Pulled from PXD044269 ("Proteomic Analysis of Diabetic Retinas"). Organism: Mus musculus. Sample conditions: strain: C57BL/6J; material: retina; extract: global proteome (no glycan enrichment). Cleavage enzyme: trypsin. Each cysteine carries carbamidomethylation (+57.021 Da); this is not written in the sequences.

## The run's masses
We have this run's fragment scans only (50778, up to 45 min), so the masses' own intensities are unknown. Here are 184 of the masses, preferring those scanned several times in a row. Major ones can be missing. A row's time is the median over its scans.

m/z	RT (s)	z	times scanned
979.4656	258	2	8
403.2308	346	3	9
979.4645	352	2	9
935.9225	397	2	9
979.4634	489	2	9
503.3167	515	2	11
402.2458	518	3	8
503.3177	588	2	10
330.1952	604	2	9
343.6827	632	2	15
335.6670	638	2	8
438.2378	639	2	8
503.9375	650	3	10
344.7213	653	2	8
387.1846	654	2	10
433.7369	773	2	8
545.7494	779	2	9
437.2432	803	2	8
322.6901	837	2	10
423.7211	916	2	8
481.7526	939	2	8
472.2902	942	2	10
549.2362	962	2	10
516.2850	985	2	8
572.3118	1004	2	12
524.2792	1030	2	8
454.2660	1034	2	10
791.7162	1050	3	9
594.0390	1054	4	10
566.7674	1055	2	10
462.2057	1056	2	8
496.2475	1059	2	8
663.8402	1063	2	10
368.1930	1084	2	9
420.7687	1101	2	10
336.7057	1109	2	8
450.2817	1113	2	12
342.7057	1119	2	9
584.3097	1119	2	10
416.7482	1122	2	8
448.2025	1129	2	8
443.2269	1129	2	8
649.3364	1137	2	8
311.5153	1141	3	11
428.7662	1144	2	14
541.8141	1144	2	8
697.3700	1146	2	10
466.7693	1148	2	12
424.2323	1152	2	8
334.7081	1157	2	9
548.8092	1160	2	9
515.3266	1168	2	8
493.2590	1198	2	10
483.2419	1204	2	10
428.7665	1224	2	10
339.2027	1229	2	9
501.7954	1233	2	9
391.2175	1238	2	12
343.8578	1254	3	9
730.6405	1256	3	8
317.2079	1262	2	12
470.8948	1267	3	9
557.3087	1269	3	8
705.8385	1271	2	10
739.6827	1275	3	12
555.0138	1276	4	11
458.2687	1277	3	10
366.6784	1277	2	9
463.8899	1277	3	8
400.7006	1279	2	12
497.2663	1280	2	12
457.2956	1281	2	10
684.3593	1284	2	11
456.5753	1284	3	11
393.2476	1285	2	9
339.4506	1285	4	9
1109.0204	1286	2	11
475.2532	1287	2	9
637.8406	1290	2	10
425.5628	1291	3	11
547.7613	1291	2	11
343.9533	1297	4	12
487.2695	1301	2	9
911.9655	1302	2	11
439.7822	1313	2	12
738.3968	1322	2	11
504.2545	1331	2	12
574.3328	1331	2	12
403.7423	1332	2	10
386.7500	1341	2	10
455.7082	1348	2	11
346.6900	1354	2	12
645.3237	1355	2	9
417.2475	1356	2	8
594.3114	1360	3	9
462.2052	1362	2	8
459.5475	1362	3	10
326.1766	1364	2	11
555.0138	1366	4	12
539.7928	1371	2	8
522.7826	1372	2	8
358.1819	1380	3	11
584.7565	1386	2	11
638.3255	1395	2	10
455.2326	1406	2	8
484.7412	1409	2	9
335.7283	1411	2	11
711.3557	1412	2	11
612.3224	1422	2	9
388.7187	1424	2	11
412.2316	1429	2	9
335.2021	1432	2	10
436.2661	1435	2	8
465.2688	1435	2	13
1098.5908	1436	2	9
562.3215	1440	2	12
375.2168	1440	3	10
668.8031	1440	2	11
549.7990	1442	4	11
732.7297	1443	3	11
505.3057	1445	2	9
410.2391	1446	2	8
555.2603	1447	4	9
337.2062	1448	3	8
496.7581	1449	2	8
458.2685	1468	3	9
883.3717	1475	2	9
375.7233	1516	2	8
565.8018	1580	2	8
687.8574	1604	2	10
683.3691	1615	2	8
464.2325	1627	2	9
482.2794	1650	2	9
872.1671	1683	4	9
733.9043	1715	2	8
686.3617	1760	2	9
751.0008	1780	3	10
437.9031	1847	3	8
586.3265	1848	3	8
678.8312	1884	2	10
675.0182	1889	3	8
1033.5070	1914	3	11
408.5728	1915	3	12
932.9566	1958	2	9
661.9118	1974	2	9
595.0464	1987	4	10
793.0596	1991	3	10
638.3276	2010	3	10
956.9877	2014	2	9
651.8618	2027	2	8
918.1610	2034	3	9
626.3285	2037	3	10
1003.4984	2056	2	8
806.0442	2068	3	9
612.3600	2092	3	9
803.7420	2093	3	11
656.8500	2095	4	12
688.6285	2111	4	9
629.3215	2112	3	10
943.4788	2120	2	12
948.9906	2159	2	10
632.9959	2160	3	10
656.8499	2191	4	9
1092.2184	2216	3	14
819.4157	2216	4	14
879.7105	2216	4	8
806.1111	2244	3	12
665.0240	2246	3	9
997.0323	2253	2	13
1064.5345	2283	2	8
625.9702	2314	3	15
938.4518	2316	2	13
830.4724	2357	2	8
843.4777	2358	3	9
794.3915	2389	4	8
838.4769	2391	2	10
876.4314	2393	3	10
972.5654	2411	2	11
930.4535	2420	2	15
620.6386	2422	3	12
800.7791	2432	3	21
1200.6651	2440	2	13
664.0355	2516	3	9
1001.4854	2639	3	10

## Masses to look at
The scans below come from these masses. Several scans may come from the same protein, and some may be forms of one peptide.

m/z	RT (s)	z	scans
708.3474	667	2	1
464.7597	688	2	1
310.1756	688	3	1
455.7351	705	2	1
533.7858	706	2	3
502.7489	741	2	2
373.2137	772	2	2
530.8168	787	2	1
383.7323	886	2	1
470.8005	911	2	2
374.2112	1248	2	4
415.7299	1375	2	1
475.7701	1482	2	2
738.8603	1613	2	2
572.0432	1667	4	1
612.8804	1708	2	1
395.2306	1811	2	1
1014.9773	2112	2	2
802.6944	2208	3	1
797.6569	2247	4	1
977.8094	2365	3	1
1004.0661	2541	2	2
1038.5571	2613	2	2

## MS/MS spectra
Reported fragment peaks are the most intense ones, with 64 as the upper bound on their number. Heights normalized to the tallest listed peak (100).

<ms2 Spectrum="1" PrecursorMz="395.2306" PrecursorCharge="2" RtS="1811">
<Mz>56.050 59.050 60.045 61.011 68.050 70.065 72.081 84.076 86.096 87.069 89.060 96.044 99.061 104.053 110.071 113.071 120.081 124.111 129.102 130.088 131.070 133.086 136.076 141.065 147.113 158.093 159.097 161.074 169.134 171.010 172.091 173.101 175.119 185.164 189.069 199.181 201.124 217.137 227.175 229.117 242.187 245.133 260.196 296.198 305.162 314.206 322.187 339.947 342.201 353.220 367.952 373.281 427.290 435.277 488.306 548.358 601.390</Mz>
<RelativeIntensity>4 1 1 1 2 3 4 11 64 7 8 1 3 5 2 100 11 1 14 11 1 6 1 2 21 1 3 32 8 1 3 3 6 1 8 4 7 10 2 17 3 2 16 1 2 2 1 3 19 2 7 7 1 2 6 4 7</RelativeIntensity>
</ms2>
Shortlist:
- GMLDLLK: secure
From: MAP kinase-activating death domain protein (Madd, Q80U28)
Matched peaks:
ion	m/z
L/I immonium	86.10
a2	161.07
y1	147.11
int(LDL)	342.20
y2	260.20
y1-H2O	129.10
y1-NH3	130.09
b2	189.07
y5	601.39
y3	373.28
y4	488.31
M immonium	104.05
y2-H2O	242.19

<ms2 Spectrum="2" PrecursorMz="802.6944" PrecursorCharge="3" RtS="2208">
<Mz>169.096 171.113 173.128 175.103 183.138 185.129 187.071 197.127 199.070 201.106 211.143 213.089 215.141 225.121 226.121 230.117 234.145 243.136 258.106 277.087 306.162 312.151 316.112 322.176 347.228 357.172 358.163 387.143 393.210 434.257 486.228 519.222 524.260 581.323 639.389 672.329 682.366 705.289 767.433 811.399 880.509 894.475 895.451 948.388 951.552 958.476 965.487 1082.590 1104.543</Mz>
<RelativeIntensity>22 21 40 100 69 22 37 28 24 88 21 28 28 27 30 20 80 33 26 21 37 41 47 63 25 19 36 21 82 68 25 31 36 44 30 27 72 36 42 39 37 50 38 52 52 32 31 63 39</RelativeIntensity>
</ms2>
Shortlist:
- DKGSMWDQLEDAAM(+15.99)ETFSLSK as its M+1 isotope: probable
From: MAP kinase-activating death domain protein (Madd, Q80U28)
Matched peaks:
ion	m/z
y2	234.15
y6	682.37
y4	434.26
b8	948.39
int(EDA)	316.11
y5	581.32
b6	705.29
b5	519.22
y9-CH4SO	965.49
b2-H2O	226.12
int(DAA)	258.11
y3	347.23

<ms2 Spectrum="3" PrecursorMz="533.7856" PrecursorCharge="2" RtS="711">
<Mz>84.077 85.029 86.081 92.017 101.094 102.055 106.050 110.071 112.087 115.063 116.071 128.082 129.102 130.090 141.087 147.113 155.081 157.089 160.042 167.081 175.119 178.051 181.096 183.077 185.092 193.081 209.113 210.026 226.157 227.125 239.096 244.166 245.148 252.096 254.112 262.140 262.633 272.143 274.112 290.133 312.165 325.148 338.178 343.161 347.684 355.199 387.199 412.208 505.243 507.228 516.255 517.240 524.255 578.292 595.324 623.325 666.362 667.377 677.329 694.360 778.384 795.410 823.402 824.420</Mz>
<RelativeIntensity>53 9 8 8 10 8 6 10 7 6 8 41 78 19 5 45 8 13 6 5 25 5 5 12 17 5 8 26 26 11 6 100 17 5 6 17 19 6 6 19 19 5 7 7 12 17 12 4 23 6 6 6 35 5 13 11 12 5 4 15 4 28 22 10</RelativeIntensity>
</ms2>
Shortlist:
- RTEHVAEPK: secure
From: Protein MGARP (Mgarp, Q8VI64)
Matched peaks:
ion	m/z
y2	244.17
y1-H2O	129.10
y1	147.11
b4	524.26
a7	795.41
b7	823.40
b5²⁺	312.17
b4²⁺	262.63
y3-H2O	355.20
b6	694.36
b3	387.20
b6²⁺	347.68
a6	666.36
b5	623.33
H immonium	110.07
E immonium	102.06
R-NH3 immonium	112.09
b4-NH3	507.23
b6-NH3	677.33
b7²⁺	412.21

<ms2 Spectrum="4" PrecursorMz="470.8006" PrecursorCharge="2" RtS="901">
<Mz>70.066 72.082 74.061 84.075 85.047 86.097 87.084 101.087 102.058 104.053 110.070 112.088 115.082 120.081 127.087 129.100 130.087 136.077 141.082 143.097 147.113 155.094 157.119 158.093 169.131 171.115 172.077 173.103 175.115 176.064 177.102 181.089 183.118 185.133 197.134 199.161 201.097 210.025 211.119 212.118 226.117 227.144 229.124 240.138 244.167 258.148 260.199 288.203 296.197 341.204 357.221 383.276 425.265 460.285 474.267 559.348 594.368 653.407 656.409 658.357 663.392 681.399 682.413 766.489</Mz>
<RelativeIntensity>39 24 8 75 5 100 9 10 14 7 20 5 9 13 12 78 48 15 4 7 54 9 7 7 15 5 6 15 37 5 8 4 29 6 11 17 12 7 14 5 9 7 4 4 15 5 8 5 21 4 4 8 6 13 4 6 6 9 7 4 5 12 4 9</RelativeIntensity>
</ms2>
Shortlist:
- LLRPNSLK: probable
From: MAP kinase-activating death domain protein (Madd, Q80U28)
Matched peaks:
ion	m/z
L/I immonium	86.10
y1-H2O	129.10
y1	147.11
y1-NH3	130.09
P immonium	70.07
b6	681.40
a6	653.41
b3	383.28
y2	260.20
b5	594.37
R-NH3 immonium	112.09
b6-H2O	663.39
b6²⁺	341.20

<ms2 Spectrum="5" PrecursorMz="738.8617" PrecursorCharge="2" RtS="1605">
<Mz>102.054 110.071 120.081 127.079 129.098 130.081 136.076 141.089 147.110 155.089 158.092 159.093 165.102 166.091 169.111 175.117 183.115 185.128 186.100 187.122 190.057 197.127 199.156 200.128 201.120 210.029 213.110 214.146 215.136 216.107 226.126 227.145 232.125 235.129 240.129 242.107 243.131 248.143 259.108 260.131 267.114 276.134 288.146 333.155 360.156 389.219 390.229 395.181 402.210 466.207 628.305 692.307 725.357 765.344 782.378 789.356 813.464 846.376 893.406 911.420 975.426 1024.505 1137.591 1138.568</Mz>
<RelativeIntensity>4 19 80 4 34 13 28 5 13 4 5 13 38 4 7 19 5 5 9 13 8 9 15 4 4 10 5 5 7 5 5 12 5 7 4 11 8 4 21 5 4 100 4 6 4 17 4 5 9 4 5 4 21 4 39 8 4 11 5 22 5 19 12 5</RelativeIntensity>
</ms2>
Shortlist:
- FQILEGPPESM(+15.99)GR: secure
From: Rab GDP dissociation inhibitor alpha (Gdi1, P50396)
Matched peaks:
ion	m/z
b2	276.13
F immonium	120.08
y8-CH4SO	782.38
y9-CH4SO	911.42
b2-NH3	259.11
y7-CH4SO	725.36
y10-CH4SO	1024.51
y1	175.12
b3	389.22
y11-CH4SO	1137.59
y8	846.38
y4-CH4SO	402.21
y7	789.36
y9	975.43
y1-NH3	158.09
y7²⁺	395.18
y6-CH4SO	628.31
E immonium	102.05
y4	466.21
y6	692.31

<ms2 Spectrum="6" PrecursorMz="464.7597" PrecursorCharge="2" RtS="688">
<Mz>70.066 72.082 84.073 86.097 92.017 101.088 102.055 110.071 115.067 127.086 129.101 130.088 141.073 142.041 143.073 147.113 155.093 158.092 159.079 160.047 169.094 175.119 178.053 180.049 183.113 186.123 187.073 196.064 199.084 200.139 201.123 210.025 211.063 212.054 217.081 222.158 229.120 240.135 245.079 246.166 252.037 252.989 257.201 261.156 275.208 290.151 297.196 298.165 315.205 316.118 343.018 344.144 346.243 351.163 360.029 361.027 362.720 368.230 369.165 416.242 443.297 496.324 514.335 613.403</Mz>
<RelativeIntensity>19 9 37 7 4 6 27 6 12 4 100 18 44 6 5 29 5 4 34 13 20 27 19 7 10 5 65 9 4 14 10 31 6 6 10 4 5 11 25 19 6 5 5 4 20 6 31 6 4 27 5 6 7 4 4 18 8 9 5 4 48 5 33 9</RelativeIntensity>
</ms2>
Shortlist:
- ADEVAPAKK: secure
From: ATP-citrate synthase (Acly, Q91V92)
Matched peaks:
ion	m/z
y1-H2O	129.10
b2	187.07
y4	443.30
a2	159.08
y5	514.34
y1	147.11
b3	316.12
E immonium	102.06
y2	275.21
P immonium	70.07
y1-NH3	130.09
int(APA)	240.14
y6	613.40
int(APAK)	368.23
V immonium	72.08
y7-H2O²⁺	362.72
y3	346.24
int(DEV)	344.14

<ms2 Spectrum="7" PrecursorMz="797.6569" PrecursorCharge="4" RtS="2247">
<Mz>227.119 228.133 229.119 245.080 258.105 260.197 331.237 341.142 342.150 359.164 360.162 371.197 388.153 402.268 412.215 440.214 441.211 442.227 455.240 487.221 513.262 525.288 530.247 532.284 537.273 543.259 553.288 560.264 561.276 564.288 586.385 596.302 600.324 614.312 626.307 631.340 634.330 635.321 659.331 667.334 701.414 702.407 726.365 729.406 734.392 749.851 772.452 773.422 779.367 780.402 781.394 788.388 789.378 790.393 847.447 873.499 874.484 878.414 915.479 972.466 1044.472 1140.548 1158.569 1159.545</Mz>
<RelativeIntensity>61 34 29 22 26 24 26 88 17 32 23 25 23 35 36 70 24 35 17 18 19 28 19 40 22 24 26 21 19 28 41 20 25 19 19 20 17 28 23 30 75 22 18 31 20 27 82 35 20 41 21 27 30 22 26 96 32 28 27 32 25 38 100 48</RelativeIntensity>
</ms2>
Shortlist:
- KKEAVGDDESVPENVLNFDDLTADALAALK: probable
From: Serine--tRNA ligase, cytoplasmic (Sars1, P26638)
Matched peaks:
ion	m/z
b11	1158.57
y9	873.50
int(PEN)	341.14
y8	772.45
y7	701.41
int(VPEN)	440.21
y6	586.39
b11-H2O	1140.55
y4	402.27
int(AVG)	228.13
b9	972.47
int(PENVLN)	667.33
b14²⁺	749.85
int(ADA)	258.11
y3	331.24
y2	260.20
b15-H2O²⁺	790.39
b10²⁺	530.25

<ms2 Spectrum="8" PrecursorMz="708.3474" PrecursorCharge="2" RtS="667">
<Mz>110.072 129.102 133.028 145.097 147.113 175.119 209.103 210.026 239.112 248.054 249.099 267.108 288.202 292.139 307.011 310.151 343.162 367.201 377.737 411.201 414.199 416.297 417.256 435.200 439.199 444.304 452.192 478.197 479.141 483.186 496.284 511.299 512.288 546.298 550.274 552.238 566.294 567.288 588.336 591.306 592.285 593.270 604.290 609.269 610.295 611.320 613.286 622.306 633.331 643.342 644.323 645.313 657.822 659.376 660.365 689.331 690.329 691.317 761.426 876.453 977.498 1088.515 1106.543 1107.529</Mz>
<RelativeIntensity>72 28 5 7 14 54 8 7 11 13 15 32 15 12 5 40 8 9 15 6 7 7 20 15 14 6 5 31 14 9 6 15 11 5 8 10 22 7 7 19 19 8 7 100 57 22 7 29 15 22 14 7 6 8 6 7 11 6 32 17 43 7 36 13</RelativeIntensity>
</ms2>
Shortlist:
- TAHETDKSEGGKR: secure
From: Chromobox protein homolog 1 (Cbx1, P83917)
Matched peaks:
ion	m/z
H immonium	110.07
y1	175.12
y9	977.50
b3	310.15
y10	1106.54
y7	761.43
y11²⁺	622.31
y4	417.26
y8	876.45
y6	633.33
b3-H2O	292.14
int(HETD)	483.19
a2	145.10
y12²⁺	657.82
y5	546.30

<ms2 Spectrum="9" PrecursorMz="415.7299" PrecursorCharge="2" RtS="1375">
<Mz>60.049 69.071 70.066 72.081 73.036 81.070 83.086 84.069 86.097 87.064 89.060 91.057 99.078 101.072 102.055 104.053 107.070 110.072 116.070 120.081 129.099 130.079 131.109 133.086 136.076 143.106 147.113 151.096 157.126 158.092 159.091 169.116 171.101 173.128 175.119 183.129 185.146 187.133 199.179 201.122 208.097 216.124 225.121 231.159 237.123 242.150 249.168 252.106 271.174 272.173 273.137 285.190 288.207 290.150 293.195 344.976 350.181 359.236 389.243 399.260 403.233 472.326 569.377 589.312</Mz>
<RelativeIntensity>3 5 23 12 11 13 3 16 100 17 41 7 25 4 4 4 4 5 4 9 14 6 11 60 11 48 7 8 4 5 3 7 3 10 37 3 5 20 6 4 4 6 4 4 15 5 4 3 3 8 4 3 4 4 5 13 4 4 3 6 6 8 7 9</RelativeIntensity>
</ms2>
Shortlist:
- TCPAIIR: probable
From: Ras GTPase-activating protein 4 (Rasa4, Q6PFQ7)
Matched peaks:
ion	m/z
L/I immonium	86.10
y1	175.12
P immonium	70.07
y4	472.33
y5	569.38
y1-NH3	158.09
y2	288.21
y5²⁺	285.19
y2-NH3	271.17

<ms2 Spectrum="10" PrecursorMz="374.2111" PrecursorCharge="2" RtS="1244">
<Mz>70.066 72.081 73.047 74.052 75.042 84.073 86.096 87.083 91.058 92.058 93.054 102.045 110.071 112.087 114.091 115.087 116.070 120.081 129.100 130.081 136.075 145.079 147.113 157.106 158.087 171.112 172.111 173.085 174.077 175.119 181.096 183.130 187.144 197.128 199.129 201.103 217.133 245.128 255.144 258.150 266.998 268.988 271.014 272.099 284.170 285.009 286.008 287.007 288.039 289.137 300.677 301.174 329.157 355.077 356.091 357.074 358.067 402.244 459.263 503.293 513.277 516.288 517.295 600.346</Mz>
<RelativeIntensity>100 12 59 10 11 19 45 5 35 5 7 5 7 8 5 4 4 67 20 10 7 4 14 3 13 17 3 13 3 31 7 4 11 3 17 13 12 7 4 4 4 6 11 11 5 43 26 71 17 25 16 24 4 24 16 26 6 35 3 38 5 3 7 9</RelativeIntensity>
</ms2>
Shortlist:
- FPTLGGR: secure
From: Vesicular inhibitory amino acid transporter (Slc32a1, O35633)
Matched peaks:
ion	m/z
P immonium	70.07
F immonium	120.08
L/I immonium	86.10
y5	503.29
y4	402.24
y1	175.12
y6²⁺	300.68
a2	217.13
y6	600.35
R-NH3 immonium	112.09
b2	245.13
b5	516.29
b4	459.26

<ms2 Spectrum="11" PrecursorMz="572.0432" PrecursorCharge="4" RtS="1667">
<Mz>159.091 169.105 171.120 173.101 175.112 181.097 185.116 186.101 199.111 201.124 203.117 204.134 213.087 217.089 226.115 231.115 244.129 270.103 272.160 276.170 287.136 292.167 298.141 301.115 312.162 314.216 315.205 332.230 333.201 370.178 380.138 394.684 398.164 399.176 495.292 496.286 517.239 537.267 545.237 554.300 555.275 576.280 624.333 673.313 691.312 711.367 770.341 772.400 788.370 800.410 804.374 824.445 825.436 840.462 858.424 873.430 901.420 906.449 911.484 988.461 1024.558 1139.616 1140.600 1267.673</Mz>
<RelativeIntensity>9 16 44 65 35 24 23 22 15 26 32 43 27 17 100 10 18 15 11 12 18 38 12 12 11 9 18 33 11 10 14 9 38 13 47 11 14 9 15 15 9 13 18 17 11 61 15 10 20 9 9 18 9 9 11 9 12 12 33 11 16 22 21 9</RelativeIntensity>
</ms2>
Shortlist:
- ATAVMPDGQFKDISLSEYKGK: secure
From: Peroxiredoxin-1 (Prdx1, P35700)
Matched peaks:
ion	m/z
b3-H2O	226.12
y6	711.37
y4	495.29
y2	204.13
int(PDGQ)	398.16
y8	911.48
y3	332.23
y5	624.33
y3-NH3	315.21
b3	244.13
y7	824.45
y9	1024.56
int(PDGQF)	545.24
int(DGQ)	301.12
y16²⁺	906.45
int(TAV)	272.16
y14²⁺	800.41
y3-H2O	314.22
y11	1267.67

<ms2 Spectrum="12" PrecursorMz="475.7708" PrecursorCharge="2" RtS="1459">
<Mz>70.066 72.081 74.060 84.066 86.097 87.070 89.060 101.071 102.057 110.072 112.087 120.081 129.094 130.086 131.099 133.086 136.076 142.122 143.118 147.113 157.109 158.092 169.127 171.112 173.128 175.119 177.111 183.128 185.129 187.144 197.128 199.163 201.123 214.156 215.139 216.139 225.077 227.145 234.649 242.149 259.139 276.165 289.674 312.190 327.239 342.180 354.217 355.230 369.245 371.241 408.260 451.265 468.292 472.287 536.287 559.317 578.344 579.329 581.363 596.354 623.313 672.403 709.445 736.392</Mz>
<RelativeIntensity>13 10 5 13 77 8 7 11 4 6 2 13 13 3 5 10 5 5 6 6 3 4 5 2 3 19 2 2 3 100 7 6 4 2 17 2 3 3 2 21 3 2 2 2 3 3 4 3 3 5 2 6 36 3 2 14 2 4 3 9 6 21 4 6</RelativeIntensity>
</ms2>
Shortlist:
- TILSLM(+15.99)TR: secure
From: ATP-citrate synthase (Acly, Q91V92)
Matched peaks:
ion	m/z
a2	187.14
L/I immonium	86.10
y6-CH4SO	672.40
y1	175.12
b2	215.14
y5-CH4SO	559.32
b2-H2O	197.13
y5	623.31
y6	736.39
a1	74.06
int(LS)	201.12
y1-NH3	158.09
int(LS-CO)	173.13
y4-CH4SO	472.29
y1-H2O	157.11
y2-NH3	259.14
R-NH3 immonium	112.09
y4	536.29
y2	276.17

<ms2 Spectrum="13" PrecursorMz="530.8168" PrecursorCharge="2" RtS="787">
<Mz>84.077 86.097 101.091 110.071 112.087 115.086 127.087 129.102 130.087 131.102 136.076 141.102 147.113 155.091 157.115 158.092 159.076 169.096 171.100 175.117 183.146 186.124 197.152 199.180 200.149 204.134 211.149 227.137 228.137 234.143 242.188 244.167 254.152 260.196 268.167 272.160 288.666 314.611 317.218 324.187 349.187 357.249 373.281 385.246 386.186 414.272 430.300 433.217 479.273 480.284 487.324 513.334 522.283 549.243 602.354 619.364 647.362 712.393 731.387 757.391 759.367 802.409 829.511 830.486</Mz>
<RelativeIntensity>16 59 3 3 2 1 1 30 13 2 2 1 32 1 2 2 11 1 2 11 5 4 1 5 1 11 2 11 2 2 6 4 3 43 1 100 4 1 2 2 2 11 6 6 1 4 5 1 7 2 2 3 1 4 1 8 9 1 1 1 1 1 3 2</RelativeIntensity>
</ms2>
Shortlist:
- RAPPGPAPLGK: secure
From: Protein MGARP (Mgarp, Q8VI64)
Matched peaks:
ion	m/z
L/I immonium	86.10
y1	147.11
y1-H2O	129.10
y1-NH3	130.09
y2	204.13
b7	647.36
a7	619.36
b5	479.27
y4	414.27
b6²⁺	288.67
y2-H2O	186.12
R-NH3 immonium	112.09
int(PPGP)	349.19
b7²⁺	324.19
y3	317.22
int(PLG)	268.17
a2	200.15

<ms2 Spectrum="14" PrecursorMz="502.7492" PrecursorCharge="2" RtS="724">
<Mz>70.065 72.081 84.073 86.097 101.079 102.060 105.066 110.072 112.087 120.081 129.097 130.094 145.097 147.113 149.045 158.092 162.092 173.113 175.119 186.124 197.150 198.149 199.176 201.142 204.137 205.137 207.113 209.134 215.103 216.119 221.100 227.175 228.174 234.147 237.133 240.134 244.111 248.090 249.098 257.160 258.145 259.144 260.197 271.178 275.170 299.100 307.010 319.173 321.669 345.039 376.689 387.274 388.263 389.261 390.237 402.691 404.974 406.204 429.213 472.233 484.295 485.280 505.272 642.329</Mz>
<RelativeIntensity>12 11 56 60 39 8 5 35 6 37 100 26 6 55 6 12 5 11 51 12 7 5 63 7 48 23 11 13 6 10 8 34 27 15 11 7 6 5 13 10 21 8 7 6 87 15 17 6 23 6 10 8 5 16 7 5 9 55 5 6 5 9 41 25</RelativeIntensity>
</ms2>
Shortlist:
- FSQHVSGSR: secure
From: MAP kinase-activating death domain protein (Madd, Q80U28)
Matched peaks:
ion	m/z
y4	406.20
y1	175.12
y5	505.27
F immonium	120.08
H immonium	110.07
y6	642.33
y6²⁺	321.67
y1-NH3	158.09
a2	207.11
V immonium	72.08
y7-H2O²⁺	376.69
R-NH3 immonium	112.09
y3	319.17
y8²⁺	429.21

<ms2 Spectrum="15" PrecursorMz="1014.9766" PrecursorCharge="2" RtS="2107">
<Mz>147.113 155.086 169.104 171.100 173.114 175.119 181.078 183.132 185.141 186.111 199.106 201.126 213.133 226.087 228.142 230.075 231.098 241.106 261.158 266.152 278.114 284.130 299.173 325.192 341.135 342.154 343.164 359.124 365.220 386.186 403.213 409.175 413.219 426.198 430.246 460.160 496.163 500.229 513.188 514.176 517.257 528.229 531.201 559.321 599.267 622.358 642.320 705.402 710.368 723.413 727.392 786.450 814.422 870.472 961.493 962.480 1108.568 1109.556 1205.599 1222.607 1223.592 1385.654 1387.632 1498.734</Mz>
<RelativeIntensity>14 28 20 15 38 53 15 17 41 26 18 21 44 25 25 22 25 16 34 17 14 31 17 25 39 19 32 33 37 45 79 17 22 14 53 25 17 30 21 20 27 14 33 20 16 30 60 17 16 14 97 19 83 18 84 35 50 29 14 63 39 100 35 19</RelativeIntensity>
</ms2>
Shortlist:
- ATENDIYNFFSPLNPMR: secure
From: Heterogeneous nuclear ribonucleoprotein H2 (Hnrnph2, P70333)
Matched peaks:
ion	m/z
y11	1385.65
y6	727.39
y8	961.49
y7	814.42
y3	403.21
y10	1222.61
y1	175.12
y9	1108.57
y3-NH3	386.19
b5	531.20
int(NDI)	343.16
y4-NH3	500.23
y4	517.26
int(TE)	231.10
b5-H2O	513.19
b5-NH3	514.18
y12	1498.73
y6-NH3	710.37
int(YN)	278.11

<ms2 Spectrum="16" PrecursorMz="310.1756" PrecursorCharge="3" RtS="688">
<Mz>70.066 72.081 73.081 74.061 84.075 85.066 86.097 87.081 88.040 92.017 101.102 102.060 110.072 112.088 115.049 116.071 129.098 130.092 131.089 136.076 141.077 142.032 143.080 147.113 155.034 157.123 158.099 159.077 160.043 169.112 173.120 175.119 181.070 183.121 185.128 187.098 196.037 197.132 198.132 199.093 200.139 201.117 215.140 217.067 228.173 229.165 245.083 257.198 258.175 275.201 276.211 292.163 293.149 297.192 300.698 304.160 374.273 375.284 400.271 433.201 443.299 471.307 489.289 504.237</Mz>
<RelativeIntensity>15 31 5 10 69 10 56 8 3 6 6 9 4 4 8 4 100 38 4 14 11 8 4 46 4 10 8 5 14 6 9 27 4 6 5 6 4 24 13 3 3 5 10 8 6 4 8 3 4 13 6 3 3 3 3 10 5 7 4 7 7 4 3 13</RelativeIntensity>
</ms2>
Shortlist:
- ADEVAPAKK: uncertain
From: ATP-citrate synthase (Acly, Q91V92), if the peptide is right
Matched peaks:
ion	m/z
y1	147.11
V immonium	72.08
P immonium	70.07
y1²⁺	74.06
y4	443.30
a2	159.08
y2-H2O	257.20
D immonium	88.04

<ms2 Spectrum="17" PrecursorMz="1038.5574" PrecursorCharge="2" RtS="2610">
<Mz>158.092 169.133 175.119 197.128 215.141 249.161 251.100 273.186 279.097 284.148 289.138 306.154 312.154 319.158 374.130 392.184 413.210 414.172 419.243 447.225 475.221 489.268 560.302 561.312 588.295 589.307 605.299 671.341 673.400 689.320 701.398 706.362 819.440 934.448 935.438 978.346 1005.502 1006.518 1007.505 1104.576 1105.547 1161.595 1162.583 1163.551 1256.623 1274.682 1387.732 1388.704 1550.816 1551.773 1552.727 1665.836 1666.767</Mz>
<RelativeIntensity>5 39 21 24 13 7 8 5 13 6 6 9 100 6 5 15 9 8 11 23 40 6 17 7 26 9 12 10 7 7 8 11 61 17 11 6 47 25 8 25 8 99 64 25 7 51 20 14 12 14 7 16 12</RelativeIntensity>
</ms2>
Shortlist:
- LTPVDYLLGVADLTGELMR: secure
From: Translin-associated protein X (Tsnax, Q9QZE7)
Matched peaks:
ion	m/z
int(PVD)	312.15
y11	1161.60
y7	819.44
y12	1274.68
y9	1005.50
int(PVDY)	475.22
y10	1104.58
b2-H2O	197.13
y1	175.12
y8	934.45
y15	1665.84
int(DYL)	392.18
int(DY)	279.10
b2	215.14
y14	1550.82
y5	605.30
y3	419.24
y6	706.36
b6-H2O	671.34
y2	306.15
y6-NH3	689.32
y2-NH3	289.14
y1-NH3	158.09

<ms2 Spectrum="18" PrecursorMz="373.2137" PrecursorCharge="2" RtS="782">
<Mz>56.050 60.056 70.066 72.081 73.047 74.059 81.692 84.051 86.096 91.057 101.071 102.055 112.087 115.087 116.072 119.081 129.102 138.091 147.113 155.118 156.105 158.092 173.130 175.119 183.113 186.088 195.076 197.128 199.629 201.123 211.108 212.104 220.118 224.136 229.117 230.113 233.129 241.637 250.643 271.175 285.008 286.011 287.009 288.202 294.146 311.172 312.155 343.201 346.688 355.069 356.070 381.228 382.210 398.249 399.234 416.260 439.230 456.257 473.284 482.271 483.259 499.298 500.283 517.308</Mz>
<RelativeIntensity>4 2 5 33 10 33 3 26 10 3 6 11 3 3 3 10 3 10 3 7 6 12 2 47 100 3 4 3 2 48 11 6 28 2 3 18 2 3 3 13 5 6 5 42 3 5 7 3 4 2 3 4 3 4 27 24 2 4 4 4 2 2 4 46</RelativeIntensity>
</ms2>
Shortlist: no confident match

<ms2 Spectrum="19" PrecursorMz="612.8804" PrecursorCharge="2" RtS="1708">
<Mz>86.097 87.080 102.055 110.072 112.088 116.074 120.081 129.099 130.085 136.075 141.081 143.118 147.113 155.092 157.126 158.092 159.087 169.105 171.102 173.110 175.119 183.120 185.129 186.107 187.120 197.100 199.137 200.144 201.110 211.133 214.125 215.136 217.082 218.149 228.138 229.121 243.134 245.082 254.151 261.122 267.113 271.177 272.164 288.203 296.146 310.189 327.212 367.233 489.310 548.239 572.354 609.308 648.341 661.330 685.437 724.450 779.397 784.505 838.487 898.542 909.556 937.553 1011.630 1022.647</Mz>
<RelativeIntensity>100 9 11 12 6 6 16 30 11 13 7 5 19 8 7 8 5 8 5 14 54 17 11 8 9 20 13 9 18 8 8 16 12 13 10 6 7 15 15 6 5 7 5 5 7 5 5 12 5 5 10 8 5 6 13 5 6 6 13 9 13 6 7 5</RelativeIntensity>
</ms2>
Shortlist:
- GRLNVLANVIR: secure
From: 2-oxoglutarate dehydrogenase complex component E1 (Ogdh, Q60597)
Matched peaks:
ion	m/z
L/I immonium	86.10
y1	175.12
b2-NH3	197.10
a9	909.56
b8	838.49
y6	685.44
y5	572.35
y8	898.54
y1-NH3	158.09
y2-NH3	271.18
y9	1011.63
b9	937.55
y7	784.51
R-NH3 immonium	112.09
y2	288.20
b3	327.21
b7	724.45
b3-NH3	310.19

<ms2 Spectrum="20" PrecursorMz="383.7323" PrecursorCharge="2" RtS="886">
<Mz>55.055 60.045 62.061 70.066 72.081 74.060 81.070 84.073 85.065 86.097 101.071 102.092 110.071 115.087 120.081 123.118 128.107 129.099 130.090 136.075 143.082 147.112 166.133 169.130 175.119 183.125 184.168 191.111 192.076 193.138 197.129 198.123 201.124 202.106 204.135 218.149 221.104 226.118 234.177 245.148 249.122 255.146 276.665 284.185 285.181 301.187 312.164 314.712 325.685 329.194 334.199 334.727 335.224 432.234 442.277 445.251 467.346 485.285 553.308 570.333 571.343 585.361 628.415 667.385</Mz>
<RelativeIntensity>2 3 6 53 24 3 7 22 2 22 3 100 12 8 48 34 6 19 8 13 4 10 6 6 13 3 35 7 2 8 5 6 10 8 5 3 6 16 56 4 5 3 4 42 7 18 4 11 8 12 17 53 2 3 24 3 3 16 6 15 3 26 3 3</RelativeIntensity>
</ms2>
Shortlist:
- VPQLGPR: secure
From: MAP kinase-activating death domain protein (Madd, Q80U28)
Matched peaks:
ion	m/z
P immonium	70.07
V immonium	72.08
y4	442.28
L/I immonium	86.10
y6²⁺	334.20
y5	570.33
y1	175.12
y3	329.19
y6-NH3²⁺	325.69
y5-NH3	553.31
b2	197.13
y3-NH3	312.16
Q immonium	101.07
y2-NH3	255.15
y6	667.39

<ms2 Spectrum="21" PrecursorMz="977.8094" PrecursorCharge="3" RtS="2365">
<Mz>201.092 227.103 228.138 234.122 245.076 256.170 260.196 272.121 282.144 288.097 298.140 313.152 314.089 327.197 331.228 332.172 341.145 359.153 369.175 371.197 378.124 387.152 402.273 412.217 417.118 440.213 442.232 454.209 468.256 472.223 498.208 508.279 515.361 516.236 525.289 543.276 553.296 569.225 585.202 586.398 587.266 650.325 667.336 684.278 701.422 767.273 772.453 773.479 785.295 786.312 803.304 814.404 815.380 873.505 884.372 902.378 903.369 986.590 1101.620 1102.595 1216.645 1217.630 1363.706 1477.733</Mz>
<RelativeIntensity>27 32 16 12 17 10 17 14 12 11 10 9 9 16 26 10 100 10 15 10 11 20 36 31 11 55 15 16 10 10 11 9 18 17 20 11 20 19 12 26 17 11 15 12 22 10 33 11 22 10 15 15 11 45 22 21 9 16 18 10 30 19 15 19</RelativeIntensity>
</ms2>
Relative to scan 7, the neutral mass is about 256.19 Da lighter. Recurring here: scan 7's y2, y3, y4, y6, y7, y8 and y9. Moved by the same mass: scan 7's b11 to 902.38 (b9 here).
Shortlist:
- EAVGDDESVPENVLNFDDLTADALAALK: secure
From: Serine--tRNA ligase, cytoplasmic (Sars1, P26638)
Matched peaks:
ion	m/z
int(PEN)	341.15
int(VPEN)	440.21
y9	873.51
y4	402.27
y8	772.45
y12	1216.65
y3	331.23
y6	586.40
y7	701.42
b8-H2O	785.30
b9-H2O	884.37
b9	902.38
int(VGDD)	387.15
int(PENVL)	553.30
y14	1477.73
b6-H2O	569.23
y5	515.36
y11	1101.62
y2	260.20
y10	986.59
y13	1363.71
b8	803.30
b3-H2O	282.14

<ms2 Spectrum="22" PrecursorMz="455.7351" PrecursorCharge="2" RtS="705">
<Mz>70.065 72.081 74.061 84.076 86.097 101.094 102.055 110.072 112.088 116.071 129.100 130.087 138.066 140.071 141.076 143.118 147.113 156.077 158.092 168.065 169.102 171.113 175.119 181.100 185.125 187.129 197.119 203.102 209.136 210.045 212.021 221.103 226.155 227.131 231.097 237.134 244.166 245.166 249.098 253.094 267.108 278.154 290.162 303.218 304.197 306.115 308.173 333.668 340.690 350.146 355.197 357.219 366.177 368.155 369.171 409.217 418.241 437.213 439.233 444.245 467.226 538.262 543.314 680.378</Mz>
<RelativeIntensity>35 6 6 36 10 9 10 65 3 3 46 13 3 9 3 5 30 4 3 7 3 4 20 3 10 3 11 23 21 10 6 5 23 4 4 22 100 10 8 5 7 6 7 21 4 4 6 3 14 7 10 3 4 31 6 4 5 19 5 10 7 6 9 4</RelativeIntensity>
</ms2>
Relative to scan 3, this peptide measures about 156.10 Da lighter. Shared peaks include that scan's y1 and y2. Moved by the same mass: scan 3's b3 to 231.10 (b2 here), b4 to 368.16 (b3 here), b5 to 467.23 (b4 here), b6 to 538.26 (b5 here).
Shortlist:
- TEHVAEPK: secure
From: Protein MGARP (Mgarp, Q8VI64)
Matched peaks:
ion	m/z
y2	244.17
H immonium	110.07
P immonium	70.07
b3	368.16
y1	147.11
a2	203.10
y2-H2O	226.16
int(HV)	237.13
int(EHVA)	437.21
y6²⁺	340.69
y1-NH3	130.09
E immonium	102.06
y4	444.25
y3-H2O	355.20
y5	543.31
int(EH-H2O)	249.10
b3-H2O	350.15
b4	467.23
int(EH)	267.11
int(HVA)	308.17
V immonium	72.08
b5	538.26
a1	74.06
a4	439.23
int(VA-CO)	143.12
b2	231.10
int(VA)	171.11
y6	680.38
int(EHV)	366.18

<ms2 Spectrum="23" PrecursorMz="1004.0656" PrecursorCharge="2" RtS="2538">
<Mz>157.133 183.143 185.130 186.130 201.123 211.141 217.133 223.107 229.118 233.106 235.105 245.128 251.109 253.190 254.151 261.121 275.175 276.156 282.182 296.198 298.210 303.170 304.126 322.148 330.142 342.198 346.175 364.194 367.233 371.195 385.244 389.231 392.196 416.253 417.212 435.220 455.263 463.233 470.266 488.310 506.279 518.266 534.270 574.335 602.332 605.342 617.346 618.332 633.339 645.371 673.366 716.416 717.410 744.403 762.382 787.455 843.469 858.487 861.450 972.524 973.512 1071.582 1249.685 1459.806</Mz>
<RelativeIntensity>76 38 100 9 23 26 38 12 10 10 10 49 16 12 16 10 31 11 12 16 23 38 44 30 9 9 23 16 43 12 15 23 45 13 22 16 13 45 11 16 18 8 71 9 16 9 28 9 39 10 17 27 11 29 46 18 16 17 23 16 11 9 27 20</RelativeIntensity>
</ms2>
Shortlist:
- ALLSYPLPFFAAVEVLEK: secure
From: Vesicular inhibitory amino acid transporter (Slc32a1, O35633)
Matched peaks:
ion	m/z
b2	185.13
a2	157.13
int(PFFAA)	534.27
int(PFF)	392.20
int(PFFA)	463.23
b4-H2O	367.23
int(PFFAAV)	633.34
y5	617.35
y11	1249.69
y6	716.42
b3	298.21
y13	1459.81
y7	787.46
y12-NH3²⁺	673.37
y8	858.49
y4	488.31
int(PLPFF)	602.33
b4	385.24
int(PLPF)	455.26
int(AAVE)	371.20
y2	276.16
b6	645.37

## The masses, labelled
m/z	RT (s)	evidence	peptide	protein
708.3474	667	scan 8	TAHETDKSEGGKR	Cbx1
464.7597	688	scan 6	ADEVAPAKK	Acly
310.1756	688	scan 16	ADEVAPAKK (uncertain)	Acly, if the peptide is right
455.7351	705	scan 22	TEHVAEPK	Mgarp
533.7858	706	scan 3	RTEHVAEPK	Mgarp
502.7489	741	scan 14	FSQHVSGSR	Madd
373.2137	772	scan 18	unknown	-
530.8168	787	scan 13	RAPPGPAPLGK	Mgarp
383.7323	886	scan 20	VPQLGPR	Madd
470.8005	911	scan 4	LLRPNSLK	Madd
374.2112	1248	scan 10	FPTLGGR	Slc32a1
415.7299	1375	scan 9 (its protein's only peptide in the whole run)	TCPAIIR	Rasa4 (rests on one peptide)
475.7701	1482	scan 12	TILSLM(+15.99)TR	Acly
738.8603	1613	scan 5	FQILEGPPESM(+15.99)GR	Gdi1
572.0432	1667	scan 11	ATAVMPDGQFKDISLSEYKGK	Prdx1
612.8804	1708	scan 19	GRLNVLANVIR	Ogdh
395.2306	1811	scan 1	GMLDLLK	Madd
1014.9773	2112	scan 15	ATENDIYNFFSPLNPMR	Hnrnph2
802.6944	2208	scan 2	DKGSMWDQLEDAAM(+15.99)ETFSLSK as its M+1 isotope	Madd
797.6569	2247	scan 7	KKEAVGDDESVPENVLNFDDLTADALAALK	Sars1
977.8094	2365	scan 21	EAVGDDESVPENVLNFDDLTADALAALK	Sars1
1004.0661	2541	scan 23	ALLSYPLPFFAAVEVLEK	Slc32a1
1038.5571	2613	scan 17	LTPVDYLLGVADLTGELMR	Tsnax

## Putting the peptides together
- Scans 1, 2, 4, 14 and 20: 5 peptides of MAP kinase-activating death domain protein (Madd, Q80U28). These scans cover residues 795-803, 807-814, 1009-1015, 1087-1093 and 1288-1308 of its 1577 residues.
- Scans 3, 13 and 22: 3 peptides of Protein MGARP (Mgarp, Q8VI64). These scans cover residues 16-26 and 74-82 of its 283 residues.
- Scans 6 and 12: 2 peptides of ATP-citrate synthase (Acly, Q91V92). These scans cover residues 322-329 and 461-469 of its 1091 residues. Scan 16 may belong here too.
- Scans 7 and 21: 2 peptides of Serine--tRNA ligase, cytoplasmic (Sars1, P26638). These scans cover residues 70-99 of its 512 residues.
- Scans 10 and 23: 2 peptides of Vesicular inhibitory amino acid transporter (Slc32a1, O35633). These scans cover residues 198-204 and 390-407 of its 525 residues.